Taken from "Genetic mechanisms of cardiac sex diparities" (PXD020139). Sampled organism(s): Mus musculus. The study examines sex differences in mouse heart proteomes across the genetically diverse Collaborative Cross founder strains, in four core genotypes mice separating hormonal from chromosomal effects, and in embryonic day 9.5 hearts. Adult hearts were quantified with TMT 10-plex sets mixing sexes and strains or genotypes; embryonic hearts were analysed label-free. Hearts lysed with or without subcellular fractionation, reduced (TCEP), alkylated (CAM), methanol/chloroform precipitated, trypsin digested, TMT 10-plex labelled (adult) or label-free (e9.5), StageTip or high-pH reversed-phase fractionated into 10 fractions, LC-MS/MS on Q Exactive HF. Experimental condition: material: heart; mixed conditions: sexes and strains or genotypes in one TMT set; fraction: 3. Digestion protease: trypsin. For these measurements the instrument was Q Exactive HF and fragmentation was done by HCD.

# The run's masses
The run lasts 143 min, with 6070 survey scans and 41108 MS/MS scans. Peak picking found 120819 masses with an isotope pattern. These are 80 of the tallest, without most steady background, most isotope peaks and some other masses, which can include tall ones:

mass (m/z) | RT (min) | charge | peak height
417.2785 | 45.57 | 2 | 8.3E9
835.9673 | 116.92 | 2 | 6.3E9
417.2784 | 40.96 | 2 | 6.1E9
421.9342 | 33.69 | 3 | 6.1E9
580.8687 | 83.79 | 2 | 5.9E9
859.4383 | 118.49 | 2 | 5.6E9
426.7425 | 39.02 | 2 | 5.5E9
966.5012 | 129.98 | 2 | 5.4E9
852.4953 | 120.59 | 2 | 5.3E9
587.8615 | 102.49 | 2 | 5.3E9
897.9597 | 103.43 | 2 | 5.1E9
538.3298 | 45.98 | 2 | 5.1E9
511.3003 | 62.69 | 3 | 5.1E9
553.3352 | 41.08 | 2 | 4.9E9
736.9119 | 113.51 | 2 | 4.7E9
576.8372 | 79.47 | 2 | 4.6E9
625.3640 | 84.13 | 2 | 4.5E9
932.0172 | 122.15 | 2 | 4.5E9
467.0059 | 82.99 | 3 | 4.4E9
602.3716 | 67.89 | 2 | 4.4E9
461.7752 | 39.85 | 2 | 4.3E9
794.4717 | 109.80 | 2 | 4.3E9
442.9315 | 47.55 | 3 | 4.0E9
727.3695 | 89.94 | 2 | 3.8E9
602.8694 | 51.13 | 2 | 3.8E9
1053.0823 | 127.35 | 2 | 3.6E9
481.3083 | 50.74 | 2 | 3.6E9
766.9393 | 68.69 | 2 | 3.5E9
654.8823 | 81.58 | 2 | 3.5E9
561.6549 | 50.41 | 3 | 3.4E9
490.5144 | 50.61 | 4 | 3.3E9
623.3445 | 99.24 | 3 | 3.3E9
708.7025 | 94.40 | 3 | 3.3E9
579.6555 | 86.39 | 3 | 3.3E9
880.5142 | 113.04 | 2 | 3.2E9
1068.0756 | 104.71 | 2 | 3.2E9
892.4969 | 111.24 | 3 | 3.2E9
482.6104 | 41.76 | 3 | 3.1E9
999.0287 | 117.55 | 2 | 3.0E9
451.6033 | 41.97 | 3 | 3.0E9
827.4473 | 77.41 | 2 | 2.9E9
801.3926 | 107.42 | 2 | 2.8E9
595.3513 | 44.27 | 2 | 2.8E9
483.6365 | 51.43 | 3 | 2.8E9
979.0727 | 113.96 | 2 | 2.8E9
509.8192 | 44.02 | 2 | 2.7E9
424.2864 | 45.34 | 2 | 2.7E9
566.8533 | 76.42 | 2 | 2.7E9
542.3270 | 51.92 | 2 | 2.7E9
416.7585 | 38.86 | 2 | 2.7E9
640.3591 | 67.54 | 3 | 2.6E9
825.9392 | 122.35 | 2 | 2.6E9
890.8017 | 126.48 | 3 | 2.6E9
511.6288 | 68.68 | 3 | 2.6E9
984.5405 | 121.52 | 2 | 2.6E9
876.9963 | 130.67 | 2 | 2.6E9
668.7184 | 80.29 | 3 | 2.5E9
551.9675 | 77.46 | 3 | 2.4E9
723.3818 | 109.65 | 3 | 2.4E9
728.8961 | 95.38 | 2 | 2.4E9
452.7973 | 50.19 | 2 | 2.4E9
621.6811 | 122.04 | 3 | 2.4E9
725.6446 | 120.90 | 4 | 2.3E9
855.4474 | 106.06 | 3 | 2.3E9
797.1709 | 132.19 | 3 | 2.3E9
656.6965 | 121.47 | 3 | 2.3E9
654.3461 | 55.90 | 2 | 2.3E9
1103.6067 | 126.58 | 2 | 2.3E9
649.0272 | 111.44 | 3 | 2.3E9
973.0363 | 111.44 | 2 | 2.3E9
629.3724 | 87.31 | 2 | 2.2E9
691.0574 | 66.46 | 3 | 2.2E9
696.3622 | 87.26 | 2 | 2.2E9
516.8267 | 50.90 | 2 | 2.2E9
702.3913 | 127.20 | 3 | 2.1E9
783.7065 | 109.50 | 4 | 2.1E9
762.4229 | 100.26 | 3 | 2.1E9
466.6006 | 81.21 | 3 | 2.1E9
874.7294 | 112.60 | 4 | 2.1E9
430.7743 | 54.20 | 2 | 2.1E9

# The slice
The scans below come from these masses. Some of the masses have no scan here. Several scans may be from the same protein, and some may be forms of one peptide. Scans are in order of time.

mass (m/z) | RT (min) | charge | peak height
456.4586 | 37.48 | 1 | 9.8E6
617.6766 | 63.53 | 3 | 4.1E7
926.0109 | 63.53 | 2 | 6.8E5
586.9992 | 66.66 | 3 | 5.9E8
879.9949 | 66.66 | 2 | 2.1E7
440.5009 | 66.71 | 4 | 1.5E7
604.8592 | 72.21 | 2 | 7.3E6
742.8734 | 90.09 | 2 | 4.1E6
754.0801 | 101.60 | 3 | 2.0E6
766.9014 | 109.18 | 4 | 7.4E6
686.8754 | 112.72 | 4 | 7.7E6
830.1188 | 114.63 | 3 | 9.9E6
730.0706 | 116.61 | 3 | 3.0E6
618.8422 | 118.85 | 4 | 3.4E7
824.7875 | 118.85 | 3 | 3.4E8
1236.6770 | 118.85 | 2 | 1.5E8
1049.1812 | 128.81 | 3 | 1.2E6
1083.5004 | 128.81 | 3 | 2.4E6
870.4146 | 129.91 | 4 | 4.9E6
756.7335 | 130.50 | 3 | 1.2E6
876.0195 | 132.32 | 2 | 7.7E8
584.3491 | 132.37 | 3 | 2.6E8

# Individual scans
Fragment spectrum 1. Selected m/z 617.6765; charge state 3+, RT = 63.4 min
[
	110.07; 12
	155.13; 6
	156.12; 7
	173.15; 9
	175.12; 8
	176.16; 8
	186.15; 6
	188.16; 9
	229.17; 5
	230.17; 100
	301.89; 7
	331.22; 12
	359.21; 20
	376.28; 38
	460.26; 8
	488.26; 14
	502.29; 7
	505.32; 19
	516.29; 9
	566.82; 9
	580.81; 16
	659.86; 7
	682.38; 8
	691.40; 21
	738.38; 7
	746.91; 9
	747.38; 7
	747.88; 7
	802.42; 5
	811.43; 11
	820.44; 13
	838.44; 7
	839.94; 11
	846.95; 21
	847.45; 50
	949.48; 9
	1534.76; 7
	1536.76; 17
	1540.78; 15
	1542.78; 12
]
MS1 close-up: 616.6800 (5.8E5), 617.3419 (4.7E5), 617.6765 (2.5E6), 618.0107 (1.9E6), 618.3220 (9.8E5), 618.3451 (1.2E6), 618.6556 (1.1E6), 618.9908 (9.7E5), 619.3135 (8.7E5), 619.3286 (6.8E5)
Possible peptides:
- (tmt)-EEGK(tmt)EEWEK(tmt): 99%
Fragment annotation: 230.17: intact tag, 331.22: a_1, 359.21: b_1, 376.28: y_1, 460.26: a_2, 488.26: b_2, 505.32: y_2, 516.29: b_5²⁺, 580.81: b_6²⁺, 682.38: y_7²⁺, 691.40: y_3, 738.38: b_8²⁺, 746.91: y_8²⁺, 820.44: y_4, 949.48: y_5

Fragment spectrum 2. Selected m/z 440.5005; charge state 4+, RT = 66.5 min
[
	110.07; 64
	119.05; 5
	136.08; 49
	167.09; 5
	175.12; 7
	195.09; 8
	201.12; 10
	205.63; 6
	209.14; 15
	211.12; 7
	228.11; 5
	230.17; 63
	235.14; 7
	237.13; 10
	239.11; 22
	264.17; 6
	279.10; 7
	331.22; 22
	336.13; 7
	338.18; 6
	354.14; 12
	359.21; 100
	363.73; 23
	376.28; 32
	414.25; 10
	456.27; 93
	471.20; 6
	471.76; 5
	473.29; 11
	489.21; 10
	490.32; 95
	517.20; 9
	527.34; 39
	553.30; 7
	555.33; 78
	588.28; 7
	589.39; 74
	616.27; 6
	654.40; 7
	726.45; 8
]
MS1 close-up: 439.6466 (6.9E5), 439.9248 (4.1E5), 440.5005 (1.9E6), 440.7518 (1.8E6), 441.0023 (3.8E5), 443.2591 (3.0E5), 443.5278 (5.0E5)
Possible peptides:
- (tmt)-EPVVYDTHVNK(tmt): 99%
Fragment annotation: 110.07: imm(H), 136.08: imm(Y), 209.14: internal HV-CO, 211.12: internal TH-CO, 230.17: intact tag, 237.13: internal HV, 239.11: internal TH, 279.10: internal YD, 331.22: a_1, 336.13: internal DTH-H2O, 338.18: internal THV, 354.14: internal DTH, 359.21: b_1, 363.73: y_4²⁺, 376.28: y_1, 414.25: y_5²⁺, 456.27: b_2, 471.76: y_6²⁺, 473.29: y_2-NH3, 490.32: y_2, 517.20: internal YDTH, 527.34: a_3, 553.30: y_7²⁺, 555.33: b_3, 589.39: y_3, 654.40: b_4, 726.45: y_4

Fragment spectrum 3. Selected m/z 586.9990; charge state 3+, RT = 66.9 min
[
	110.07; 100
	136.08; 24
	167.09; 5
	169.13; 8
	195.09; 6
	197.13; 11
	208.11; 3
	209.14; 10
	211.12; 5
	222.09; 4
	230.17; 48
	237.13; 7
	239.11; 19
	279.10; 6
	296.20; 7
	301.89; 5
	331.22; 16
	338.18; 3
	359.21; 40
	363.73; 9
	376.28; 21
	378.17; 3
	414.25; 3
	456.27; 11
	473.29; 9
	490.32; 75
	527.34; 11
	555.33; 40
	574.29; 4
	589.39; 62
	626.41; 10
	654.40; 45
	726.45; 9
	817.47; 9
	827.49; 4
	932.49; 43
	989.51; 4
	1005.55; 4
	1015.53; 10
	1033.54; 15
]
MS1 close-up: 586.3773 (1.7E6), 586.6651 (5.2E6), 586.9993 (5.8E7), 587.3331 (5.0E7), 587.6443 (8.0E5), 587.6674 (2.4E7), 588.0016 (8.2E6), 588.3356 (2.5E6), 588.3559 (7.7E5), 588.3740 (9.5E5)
Same neutral mass as scan 2, at another charge and at about the same time. Recurring here: scan 2's b_3, b_4, y_1, y_2, y_3, y_4, y_4²⁺ and y_5²⁺.
Possible peptides:
- (tmt)-EPVVYDTHVNK(tmt): 99%
Fragment annotation: 110.07: imm(H), 136.08: imm(Y), 169.13: internal PV-CO, 197.13: internal PV, 209.14: internal HV-CO, 211.12: internal TH-CO, 230.17: intact tag, 237.13: internal HV, 239.11: internal TH, 279.10: internal YD, 296.20: internal PVV, 331.22: a_1, 338.18: internal THV, 359.21: b_1, 363.73: y_4²⁺, 376.28: y_1, 378.17: internal VYD, 414.25: y_5²⁺, 456.27: b_2, 473.29: y_2-NH3, 490.32: y_2, 527.34: a_3, 555.33: b_3, 574.29: internal PVVYD, 589.39: y_3, 626.41: a_4, 654.40: b_4, 726.45: y_4, 817.47: b_5, 827.49: y_5, 932.49: b_6, 1005.55: a_7, 1015.53: b_7-H2O, 1033.54: b_7

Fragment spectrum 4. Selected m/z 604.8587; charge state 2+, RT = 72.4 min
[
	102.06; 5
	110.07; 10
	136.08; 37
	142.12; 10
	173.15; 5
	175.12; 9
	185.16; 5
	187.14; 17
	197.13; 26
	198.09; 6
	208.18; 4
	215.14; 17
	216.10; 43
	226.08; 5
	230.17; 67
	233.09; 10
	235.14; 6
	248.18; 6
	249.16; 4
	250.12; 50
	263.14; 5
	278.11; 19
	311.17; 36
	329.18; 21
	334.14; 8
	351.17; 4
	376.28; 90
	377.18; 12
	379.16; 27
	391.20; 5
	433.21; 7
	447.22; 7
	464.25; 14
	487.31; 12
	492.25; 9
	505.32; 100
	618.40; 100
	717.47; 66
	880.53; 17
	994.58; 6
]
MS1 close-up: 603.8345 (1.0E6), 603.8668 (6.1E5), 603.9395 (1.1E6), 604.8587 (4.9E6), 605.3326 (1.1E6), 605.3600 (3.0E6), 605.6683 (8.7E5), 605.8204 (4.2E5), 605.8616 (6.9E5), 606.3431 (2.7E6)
Possible peptides:
- ITNYVIEK(tmt): 50%
- ITNYVLEK(tmt): 50%
Leucine and isoleucine cannot be told apart here.
Fragment annotation, assuming the first: 102.06: imm(E), 136.08: imm(Y), 187.14: a_2, 197.13: b_2-H2O, 198.09: internal TN-H2O, 215.14: b_2, 216.10: internal TN, 230.17: intact tag, 235.14: internal YV-CO, 250.12: internal NY-CO, 263.14: internal YV, 278.11: internal NY, 311.17: b_3-H2O, 329.18: b_3, 376.28: y_1, 377.18: internal NYV, 379.16: internal TNY, 464.25: a_4, 487.31: y_2-H2O, 492.25: b_4, 505.32: y_2, 618.40: y_3, 717.47: y_4, 880.53: y_5, 994.58: y_6

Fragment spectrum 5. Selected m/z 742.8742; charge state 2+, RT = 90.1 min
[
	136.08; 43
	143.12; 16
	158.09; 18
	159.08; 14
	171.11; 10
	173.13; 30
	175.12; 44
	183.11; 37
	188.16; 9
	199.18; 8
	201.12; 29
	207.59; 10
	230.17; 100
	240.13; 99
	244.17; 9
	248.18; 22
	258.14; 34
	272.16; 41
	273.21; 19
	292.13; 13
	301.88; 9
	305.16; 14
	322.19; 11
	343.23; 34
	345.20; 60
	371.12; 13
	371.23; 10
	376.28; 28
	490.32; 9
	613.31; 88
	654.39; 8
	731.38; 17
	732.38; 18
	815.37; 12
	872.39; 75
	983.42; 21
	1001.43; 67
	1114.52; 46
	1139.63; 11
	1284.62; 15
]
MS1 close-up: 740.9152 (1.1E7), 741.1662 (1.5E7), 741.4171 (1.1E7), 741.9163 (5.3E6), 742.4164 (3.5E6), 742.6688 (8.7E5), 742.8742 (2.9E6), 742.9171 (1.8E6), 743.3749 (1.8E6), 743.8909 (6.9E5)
Possible peptides:
- VTGLIEGSDYQFR: 99%
Fragment annotation: 136.08: imm(Y), 143.12: internal GL-CO, 158.09: y_1-NH3, 159.08: internal TG, 171.11: internal GL, 173.13: a_2, 175.12: y_1, 183.11: b_2-H2O, 201.12: b_2, 240.13: b_3-H2O, 258.14: b_3, 272.16: internal TGL, 292.13: internal YQ, 305.16: y_2-NH3, 322.19: y_2, 343.23: a_4, 371.23: b_4, 613.31: y_4, 815.37: y_6, 872.39: y_7, 983.42: y_8-H2O, 1001.43: y_8, 1114.52: y_9, 1284.62: y_11

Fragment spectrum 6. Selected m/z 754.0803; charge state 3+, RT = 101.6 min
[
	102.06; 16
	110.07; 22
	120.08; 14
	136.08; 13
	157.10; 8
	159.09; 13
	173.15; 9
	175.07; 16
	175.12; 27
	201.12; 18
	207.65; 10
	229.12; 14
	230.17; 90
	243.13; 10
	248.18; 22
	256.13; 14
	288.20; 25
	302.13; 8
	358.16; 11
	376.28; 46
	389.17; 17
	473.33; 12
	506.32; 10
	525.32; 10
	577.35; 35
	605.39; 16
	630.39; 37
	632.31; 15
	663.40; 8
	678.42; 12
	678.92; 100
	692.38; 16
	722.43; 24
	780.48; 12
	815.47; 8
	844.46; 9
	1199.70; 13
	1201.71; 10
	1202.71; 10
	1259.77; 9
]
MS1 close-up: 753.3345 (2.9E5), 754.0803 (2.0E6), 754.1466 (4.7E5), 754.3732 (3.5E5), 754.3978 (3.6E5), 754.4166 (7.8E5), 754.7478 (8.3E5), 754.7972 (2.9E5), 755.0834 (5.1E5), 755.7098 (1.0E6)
Possible peptides:
- SSVDLEWSPPLK(tmt)DGGSK(tmt): 99%
Fragment annotation: 102.06: imm(E), 159.09: imm(W), 175.07: b_2, 201.12: internal DL-CO, 229.12: internal DL, 230.17: intact tag, 243.13: internal LE, 256.13: b_3-H2O, 302.13: internal SVD, 358.16: internal DLE, 376.28: y_1, 389.17: b_4, 525.32: y_6²⁺, 577.35: y_4, 630.39: y_8²⁺, 678.92: y_9²⁺, 692.38: y_5, 722.43: y_10²⁺, 780.48: internal PPLK(tmt)D, 815.47: y_11²⁺, 1259.77: y_8

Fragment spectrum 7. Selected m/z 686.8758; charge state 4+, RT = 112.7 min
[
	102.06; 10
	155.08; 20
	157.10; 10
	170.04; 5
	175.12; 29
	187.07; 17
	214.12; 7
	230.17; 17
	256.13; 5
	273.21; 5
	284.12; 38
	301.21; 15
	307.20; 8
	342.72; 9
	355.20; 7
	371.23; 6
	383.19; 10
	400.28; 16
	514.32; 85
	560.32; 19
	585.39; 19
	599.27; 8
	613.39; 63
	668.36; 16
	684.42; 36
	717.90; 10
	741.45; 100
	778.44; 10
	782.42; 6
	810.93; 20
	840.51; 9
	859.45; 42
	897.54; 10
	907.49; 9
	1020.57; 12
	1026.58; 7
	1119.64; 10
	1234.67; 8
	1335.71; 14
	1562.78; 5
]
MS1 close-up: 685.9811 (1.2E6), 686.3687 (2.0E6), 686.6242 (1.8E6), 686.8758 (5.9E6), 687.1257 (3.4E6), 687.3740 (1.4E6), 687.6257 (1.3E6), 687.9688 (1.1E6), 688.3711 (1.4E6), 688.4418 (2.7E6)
Possible peptides:
- (tmt)-AVNVAGVGEPGEVTDVIEMK(tmt)DR as its M+1 isotope: 99%
Fragment annotation: 102.06: imm(E), 155.08: internal PG, 157.10: internal GV, 175.12: y_1, 187.07: internal GE, 214.12: internal VN, 230.17: intact tag, 273.21: a_1, 284.12: internal GEP, 301.21: b_1, 383.19: internal VGEP, 400.28: b_2, 514.32: b_3, 560.32: y_7²⁺, 585.39: a_4, 599.27: internal PGEVTD, 613.39: b_4, 668.36: y_9²⁺, 684.42: b_5, 717.90: y_10²⁺, 741.45: b_6, 778.44: y_4, 782.42: y_11²⁺, 810.93: y_12²⁺, 840.51: b_7, 859.45: y_13²⁺, 897.54: b_8, 907.49: y_5, 1020.57: y_6, 1026.58: b_9, 1119.64: y_7, 1234.67: y_8, 1335.71: y_9

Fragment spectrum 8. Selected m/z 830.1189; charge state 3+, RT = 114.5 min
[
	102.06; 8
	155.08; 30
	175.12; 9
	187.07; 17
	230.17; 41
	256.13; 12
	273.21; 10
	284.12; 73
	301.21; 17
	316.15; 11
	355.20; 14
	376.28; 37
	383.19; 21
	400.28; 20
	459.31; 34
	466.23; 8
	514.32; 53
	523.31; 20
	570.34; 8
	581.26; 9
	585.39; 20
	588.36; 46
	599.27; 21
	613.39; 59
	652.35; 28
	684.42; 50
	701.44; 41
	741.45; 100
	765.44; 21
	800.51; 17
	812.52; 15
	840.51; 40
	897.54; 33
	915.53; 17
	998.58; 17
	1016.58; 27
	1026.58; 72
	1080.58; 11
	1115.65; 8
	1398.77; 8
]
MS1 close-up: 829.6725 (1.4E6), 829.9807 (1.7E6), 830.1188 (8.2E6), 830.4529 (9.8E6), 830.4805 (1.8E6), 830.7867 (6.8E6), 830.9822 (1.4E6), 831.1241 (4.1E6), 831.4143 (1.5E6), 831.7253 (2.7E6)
Possible peptides:
- (tmt)-AVNVAGVGEPGEVTDVIEM(ox)K(tmt): 99%
Fragment annotation: 102.06: imm(E), 155.08: internal PG, 187.07: internal GE, 230.17: intact tag, 273.21: a_1, 284.12: internal GEP, 301.21: b_1, 316.15: internal VTD, 376.28: y_1, 383.19: internal VGEP, 400.28: b_2, 459.31: y_2-CH4SO, 514.32: b_3, 523.31: y_2, 585.39: a_4, 588.36: y_3-CH4SO, 599.27: internal PGEVTD, 613.39: b_4, 652.35: y_3, 684.42: b_5, 701.44: y_4-CH4SO, 741.45: b_6, 765.44: y_4, 800.51: y_5-CH4SO, 812.52: a_7, 840.51: b_7, 897.54: b_8, 915.53: y_6-CH4SO, 998.58: a_9, 1016.58: y_7-CH4SO, 1026.58: b_9, 1080.58: y_7, 1115.65: y_8-CH4SO, 1398.77: y_11-CH4SO

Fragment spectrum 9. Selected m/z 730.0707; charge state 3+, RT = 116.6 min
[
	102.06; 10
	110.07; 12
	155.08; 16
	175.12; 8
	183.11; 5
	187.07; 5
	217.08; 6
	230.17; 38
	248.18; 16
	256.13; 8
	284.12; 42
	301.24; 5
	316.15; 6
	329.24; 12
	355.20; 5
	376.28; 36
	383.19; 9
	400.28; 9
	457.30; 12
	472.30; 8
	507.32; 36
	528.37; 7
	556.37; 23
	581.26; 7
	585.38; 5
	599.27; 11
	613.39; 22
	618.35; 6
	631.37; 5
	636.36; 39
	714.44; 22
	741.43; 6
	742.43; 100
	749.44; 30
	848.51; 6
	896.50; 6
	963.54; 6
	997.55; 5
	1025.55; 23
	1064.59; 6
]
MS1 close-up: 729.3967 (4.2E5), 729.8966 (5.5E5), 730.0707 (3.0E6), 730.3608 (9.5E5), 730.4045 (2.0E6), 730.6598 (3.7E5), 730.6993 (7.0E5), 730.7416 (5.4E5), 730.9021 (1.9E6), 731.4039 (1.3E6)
Possible peptides:
- (tmt)-VAGVGEPGEVTDVIEMK(tmt): 99%
Fragment annotation: 102.06: imm(E), 155.08: internal PG, 187.07: internal GE, 217.08: internal TD, 230.17: intact tag, 284.12: internal GEP, 301.24: a_1, 316.15: internal VTD, 329.24: b_1, 376.28: y_1, 383.19: internal VGEP, 400.28: b_2, 457.30: b_3, 507.32: y_2, 528.37: a_4, 556.37: b_4, 599.27: internal PGEVTD, 613.39: b_5, 618.35: y_3-H2O, 636.36: y_3, 714.44: a_6, 742.43: b_6, 749.44: y_4, 848.51: y_5, 896.50: b_8, 963.54: y_6, 997.55: a_9, 1025.55: b_9, 1064.59: y_7

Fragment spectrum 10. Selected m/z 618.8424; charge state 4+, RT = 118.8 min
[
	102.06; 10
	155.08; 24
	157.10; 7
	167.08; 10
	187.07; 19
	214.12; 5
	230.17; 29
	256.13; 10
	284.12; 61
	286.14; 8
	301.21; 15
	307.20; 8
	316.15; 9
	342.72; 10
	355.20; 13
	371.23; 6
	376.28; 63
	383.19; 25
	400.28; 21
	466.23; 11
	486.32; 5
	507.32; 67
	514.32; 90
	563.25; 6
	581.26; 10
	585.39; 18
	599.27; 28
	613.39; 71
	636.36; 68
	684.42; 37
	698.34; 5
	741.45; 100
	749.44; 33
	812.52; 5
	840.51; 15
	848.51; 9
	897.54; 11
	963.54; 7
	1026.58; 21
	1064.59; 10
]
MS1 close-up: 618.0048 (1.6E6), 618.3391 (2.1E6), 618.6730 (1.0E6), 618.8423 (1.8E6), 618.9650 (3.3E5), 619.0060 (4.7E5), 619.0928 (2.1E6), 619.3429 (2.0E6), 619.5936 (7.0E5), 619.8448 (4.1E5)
Against scan 8, the neutral mass is about 15.99 Da lighter. Shared peaks include that scan's b_3, b_4, b_5, b_6, b_7, b_8, b_9 and y_1. Shifted by that mass: scan 8's y_2 to 507.32, y_3 to 636.36, y_4 to 749.44, y_7 to 1064.59.
Possible peptides:
- (tmt)-AVNVAGVGEPGEVTDVIEMK(tmt): 99%
Fragment annotation: 102.06: imm(E), 155.08: internal PG, 157.10: internal GV, 187.07: internal GE, 214.12: internal VN, 230.17: intact tag, 284.12: internal GEP, 286.14: internal VGE, 301.21: b_1, 316.15: internal VTD, 376.28: y_1, 383.19: internal VGEP, 400.28: b_2, 486.32: a_3, 507.32: y_2, 514.32: b_3, 585.39: a_4, 599.27: internal PGEVTD, 613.39: b_4, 636.36: y_3, 684.42: b_5, 741.45: b_6, 749.44: y_4, 812.52: a_7, 840.51: b_7, 848.51: y_5, 897.54: b_8, 963.54: y_6, 1026.58: b_9, 1064.59: y_7

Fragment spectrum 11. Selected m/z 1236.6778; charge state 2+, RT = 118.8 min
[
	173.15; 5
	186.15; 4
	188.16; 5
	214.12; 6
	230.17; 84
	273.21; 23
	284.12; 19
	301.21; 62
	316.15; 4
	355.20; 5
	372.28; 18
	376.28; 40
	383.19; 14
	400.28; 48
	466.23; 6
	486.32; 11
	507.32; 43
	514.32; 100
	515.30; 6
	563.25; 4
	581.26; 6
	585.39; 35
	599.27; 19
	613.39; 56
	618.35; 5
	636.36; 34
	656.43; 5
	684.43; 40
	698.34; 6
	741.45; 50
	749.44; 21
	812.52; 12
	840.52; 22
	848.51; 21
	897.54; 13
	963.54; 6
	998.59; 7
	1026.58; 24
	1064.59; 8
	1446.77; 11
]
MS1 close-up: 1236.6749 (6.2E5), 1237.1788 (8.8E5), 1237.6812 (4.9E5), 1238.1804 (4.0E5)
Same neutral mass as scan 10, in a different charge state and at about the same time. Shared peaks include scan 10's b_9, y_1, y_2, y_3, y_4, y_5, y_6 and y_7.
Possible peptides:
- (tmt)-AVNVAGVGEPGEVTDVIEMK(tmt): 99%
Fragment annotation: 214.12: internal VN, 230.17: intact tag, 273.21: a_1, 284.12: internal GEP, 301.21: b_1, 316.15: internal VTD, 372.28: a_2, 376.28: y_1, 383.19: internal VGEP, 400.28: b_2, 486.32: a_3, 507.32: y_2, 514.32: b_3, 585.39: a_4, 599.27: internal PGEVTD, 613.39: b_4, 618.35: y_3-H2O, 636.36: y_3, 656.43: a_5, 684.43: b_5, 741.45: b_6, 749.44: y_4, 812.52: a_7, 840.52: b_7, 848.51: y_5, 897.54: b_8, 963.54: y_6, 998.59: a_9, 1026.58: b_9, 1064.59: y_7, 1446.77: y_11

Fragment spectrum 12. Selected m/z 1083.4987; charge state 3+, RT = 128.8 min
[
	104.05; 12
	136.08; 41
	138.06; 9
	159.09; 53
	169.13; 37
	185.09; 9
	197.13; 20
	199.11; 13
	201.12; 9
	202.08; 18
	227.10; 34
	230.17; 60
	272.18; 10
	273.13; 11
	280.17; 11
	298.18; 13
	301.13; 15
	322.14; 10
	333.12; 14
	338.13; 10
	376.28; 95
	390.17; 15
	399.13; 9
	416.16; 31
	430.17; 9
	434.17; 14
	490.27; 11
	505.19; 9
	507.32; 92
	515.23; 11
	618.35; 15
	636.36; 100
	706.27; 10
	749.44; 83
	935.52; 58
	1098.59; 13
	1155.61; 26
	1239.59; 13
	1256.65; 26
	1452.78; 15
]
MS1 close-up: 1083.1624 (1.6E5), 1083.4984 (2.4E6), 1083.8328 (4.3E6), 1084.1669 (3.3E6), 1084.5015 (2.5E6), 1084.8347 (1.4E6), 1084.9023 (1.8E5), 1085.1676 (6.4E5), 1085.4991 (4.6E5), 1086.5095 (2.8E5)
Possible peptides:
- NSMTVNWEEPEYDGGSPVTGYWLEMK(tmt): 90%
Fragment annotation: 104.05: imm(M), 136.08: imm(Y), 159.09: imm(W), 169.13: internal PV-CO, 185.09: internal SP, 197.13: internal PV, 199.11: internal EP-CO, 201.12: internal TV, 202.08: b_2, 227.10: internal EP, 230.17: intact tag, 273.13: internal NW-CO, 280.17: internal PVT-H2O, 298.18: internal PVT, 301.13: internal NW, 322.14: internal TGY, 333.12: b_3, 376.28: y_1, 390.17: internal PEY, 416.16: b_4-H2O, 430.17: internal NWE, 434.17: b_4, 505.19: internal PEYD, 507.32: y_2, 515.23: b_5-H2O, 618.35: y_3-H2O, 636.36: y_3, 749.44: y_4, 935.52: y_5, 1098.59: y_6, 1155.61: y_7, 1256.65: y_8, 1452.78: y_10

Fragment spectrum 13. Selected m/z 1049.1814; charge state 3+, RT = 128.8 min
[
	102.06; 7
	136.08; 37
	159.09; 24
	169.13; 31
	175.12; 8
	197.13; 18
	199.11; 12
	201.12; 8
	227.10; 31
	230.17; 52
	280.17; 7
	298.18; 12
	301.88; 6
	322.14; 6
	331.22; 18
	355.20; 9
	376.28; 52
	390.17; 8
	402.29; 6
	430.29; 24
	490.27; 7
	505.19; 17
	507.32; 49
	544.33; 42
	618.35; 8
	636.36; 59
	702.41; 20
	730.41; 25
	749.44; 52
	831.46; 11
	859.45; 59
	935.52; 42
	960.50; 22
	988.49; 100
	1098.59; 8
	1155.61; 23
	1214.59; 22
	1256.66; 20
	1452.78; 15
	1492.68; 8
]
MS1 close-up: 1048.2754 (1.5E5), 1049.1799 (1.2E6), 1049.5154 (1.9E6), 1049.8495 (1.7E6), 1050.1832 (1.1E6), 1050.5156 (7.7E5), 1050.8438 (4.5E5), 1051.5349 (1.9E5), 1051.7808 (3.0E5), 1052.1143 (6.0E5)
Relative to scan 12, the neutral mass is about 102.95 Da lighter. The two peak together, so the shorter may have broken off the longer in the ion source. The peaks in common include that scan's y_2, y_3, y_4, y_5, y_6, y_7, y_8 and y_10. Shifted by that mass: scan 12's b_4 to 331.22 (b_1 here).
Possible peptides:
- (tmt)-TVNWEEPEYDGGSPVTGYWLEMK(tmt): 99%
Fragment annotation: 102.06: imm(E), 136.08: imm(Y), 159.09: imm(W), 169.13: internal PV-CO, 197.13: internal PV, 199.11: internal EP-CO, 201.12: internal VT, 227.10: internal EP, 230.17: intact tag, 280.17: internal PVT-H2O, 298.18: internal PVT, 322.14: internal TGY, 331.22: b_1, 355.20: internal PVTG, 376.28: y_1, 390.17: internal PEY, 402.29: a_2, 430.29: b_2, 505.19: internal PEYD, 507.32: y_2, 544.33: b_3, 618.35: y_3-H2O, 636.36: y_3, 702.41: a_4, 730.41: b_4, 749.44: y_4, 831.46: a_5, 859.45: b_5, 935.52: y_5, 960.50: a_6, 988.49: b_6, 1098.59: y_6, 1155.61: y_7, 1214.59: b_8, 1256.66: y_8, 1452.78: y_10, 1492.68: b_10

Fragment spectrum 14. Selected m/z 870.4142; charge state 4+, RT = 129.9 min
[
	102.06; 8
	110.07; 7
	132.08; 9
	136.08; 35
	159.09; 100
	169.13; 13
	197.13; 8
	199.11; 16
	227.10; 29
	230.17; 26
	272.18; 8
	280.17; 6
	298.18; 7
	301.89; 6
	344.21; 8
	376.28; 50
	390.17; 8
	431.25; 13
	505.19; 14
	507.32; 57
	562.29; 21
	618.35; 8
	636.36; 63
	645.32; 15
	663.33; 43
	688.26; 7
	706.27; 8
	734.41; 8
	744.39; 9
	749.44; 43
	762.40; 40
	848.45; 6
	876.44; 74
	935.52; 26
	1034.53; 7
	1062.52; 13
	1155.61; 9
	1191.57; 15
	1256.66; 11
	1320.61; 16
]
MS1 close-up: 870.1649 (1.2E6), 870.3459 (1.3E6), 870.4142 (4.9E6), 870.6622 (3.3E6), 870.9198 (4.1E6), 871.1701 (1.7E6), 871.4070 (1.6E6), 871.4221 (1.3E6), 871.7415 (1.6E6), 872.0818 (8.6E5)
Possible peptides:
- (tmt)-NSMTVNWEEPEYDGGSPVTGYWLEMK(tmt) as its M+1 isotope: 99%
Fragment annotation: 102.06: imm(E), 136.08: imm(Y), 159.09: imm(W), 169.13: internal PV-CO, 197.13: internal PV, 199.11: internal EP-CO, 227.10: internal EP, 230.17: intact tag, 280.17: internal PVT-H2O, 298.18: internal PVT, 344.21: b_1, 376.28: y_1, 390.17: internal PEY, 431.25: b_2, 505.19: internal PEYD, 507.32: y_2, 562.29: b_3, 618.35: y_3-H2O, 636.36: y_3, 645.32: b_4-H2O, 663.33: b_4, 734.41: a_5, 744.39: b_5-H2O, 749.44: y_4, 762.40: b_5, 848.45: a_6, 876.44: b_6, 935.52: y_5, 1034.53: a_7, 1062.52: b_7, 1155.61: y_7, 1191.57: b_8, 1256.66: y_8, 1320.61: b_9

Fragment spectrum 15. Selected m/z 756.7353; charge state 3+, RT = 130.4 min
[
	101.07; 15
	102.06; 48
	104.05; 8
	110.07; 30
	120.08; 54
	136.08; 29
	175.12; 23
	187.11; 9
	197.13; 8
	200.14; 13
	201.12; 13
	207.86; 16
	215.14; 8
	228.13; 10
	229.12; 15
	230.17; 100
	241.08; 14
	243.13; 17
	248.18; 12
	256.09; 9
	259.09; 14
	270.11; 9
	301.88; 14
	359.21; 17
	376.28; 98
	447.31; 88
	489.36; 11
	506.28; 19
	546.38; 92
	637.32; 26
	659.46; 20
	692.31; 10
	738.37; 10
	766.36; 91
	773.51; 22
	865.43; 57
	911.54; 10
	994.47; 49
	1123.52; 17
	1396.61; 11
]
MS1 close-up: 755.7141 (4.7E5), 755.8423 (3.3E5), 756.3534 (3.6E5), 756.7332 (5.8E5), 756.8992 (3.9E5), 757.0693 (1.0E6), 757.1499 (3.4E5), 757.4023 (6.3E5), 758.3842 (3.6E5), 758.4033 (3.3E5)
Possible peptides:
- (tmt)-EFMEVEEGTDVNIVAK(tmt): 99%
Fragment annotation: 102.06: imm(E), 104.05: imm(M), 120.08: imm(F), 200.14: internal NI-CO, 201.12: internal EV-CO, 228.13: internal NI, 229.12: internal EV, 230.17: intact tag, 241.08: internal EE-H2O, 259.09: internal EE, 359.21: b_1, 376.28: y_1, 447.31: y_2, 506.28: b_2, 546.38: y_3, 637.32: b_3, 659.46: y_4, 738.37: a_4, 766.36: b_4, 773.51: y_5, 865.43: b_5, 994.47: b_6, 1123.52: b_7, 1396.61: b_10

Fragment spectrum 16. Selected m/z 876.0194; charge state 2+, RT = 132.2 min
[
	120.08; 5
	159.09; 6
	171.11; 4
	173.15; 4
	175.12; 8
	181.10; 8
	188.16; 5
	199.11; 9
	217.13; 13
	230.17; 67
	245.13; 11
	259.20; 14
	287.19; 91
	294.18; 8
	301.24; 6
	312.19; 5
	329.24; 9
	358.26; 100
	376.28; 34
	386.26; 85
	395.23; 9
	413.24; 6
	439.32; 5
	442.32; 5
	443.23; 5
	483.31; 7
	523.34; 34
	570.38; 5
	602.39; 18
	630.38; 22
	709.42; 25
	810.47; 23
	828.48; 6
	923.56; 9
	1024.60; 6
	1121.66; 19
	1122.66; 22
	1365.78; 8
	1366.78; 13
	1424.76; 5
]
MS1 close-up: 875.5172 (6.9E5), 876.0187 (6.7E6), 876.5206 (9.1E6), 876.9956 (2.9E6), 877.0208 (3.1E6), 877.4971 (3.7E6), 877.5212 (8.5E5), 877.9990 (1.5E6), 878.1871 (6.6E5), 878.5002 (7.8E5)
Possible peptides:
- (tmt)-GVPFPTLTWFK(tmt): 99%
Fragment annotation: 120.08: imm(F), 159.09: imm(W), 171.11: internal PT-CO, 181.10: internal PT-H2O, 199.11: internal PT, 217.13: internal PF-CO, 230.17: intact tag, 245.13: internal PF, 259.20: a_1, 287.19: b_1, 294.18: internal PTL-H2O, 312.19: internal PTL, 358.26: a_2, 376.28: y_1, 386.26: b_2, 413.24: internal PTLT, 443.23: internal PFPT, 483.31: b_3, 523.34: y_2, 602.39: a_4, 630.38: b_4, 709.42: y_3, 810.47: y_4, 828.48: b_6, 923.56: y_5, 1024.60: y_6, 1121.66: y_7, 1122.66: y_7+i, 1365.78: y_9, 1366.78: y_9+i

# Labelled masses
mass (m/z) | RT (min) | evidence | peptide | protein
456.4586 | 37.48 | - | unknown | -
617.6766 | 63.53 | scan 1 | (tmt)-EEGK(tmt)EEWEK(tmt) | Ttn
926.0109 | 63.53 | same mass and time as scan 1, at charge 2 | (tmt)-EEGK(tmt)EEWEK(tmt) | Ttn
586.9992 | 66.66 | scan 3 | (tmt)-EPVVYDTHVNK(tmt) | Ttn
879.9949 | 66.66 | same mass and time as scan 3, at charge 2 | (tmt)-EPVVYDTHVNK(tmt) | Ttn
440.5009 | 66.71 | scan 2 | (tmt)-EPVVYDTHVNK(tmt) | Ttn
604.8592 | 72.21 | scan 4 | ITNYVIEK(tmt) (I or L uncertain) | Ttn
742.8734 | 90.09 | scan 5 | VTGLIEGSDYQFR | Ttn
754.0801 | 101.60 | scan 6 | SSVDLEWSPPLK(tmt)DGGSK(tmt) | Ttn
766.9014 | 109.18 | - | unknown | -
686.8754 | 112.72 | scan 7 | (tmt)-AVNVAGVGEPGEVTDVIEMK(tmt)DR as its M+1 isotope | Ttn
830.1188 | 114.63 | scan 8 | (tmt)-AVNVAGVGEPGEVTDVIEM(ox)K(tmt) | Ttn
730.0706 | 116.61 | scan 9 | (tmt)-VAGVGEPGEVTDVIEMK(tmt) | Ttn
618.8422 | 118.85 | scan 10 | (tmt)-AVNVAGVGEPGEVTDVIEMK(tmt) | Ttn
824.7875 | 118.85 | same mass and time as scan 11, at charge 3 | (tmt)-AVNVAGVGEPGEVTDVIEMK(tmt) | Ttn
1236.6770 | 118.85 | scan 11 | (tmt)-AVNVAGVGEPGEVTDVIEMK(tmt) | Ttn
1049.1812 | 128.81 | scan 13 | (tmt)-TVNWEEPEYDGGSPVTGYWLEMK(tmt) | Ttn
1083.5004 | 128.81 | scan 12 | NSMTVNWEEPEYDGGSPVTGYWLEMK(tmt) | Ttn
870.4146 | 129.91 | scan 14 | (tmt)-NSMTVNWEEPEYDGGSPVTGYWLEMK(tmt) as its M+1 isotope | Ttn
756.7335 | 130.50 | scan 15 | (tmt)-EFMEVEEGTDVNIVAK(tmt) | Ttn
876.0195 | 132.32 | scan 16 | (tmt)-GVPFPTLTWFK(tmt) | Ttn
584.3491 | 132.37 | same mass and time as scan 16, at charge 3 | (tmt)-GVPFPTLTWFK(tmt) | Ttn

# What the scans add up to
- Scans 1, 2, 3, 4, 5, 6, 7, 8, 9, 10, 11, 12, 13, 14, 15 and 16: 12 peptides of Titin (Ttn, A2ASS6). These scans cover residues 17913-17928, 17931-17941, 17951-17961, 18038-18045, 18120-18145, 18171-18183, 18224-18240, 18250-18258 and 18286-18307 of its 35213 residues.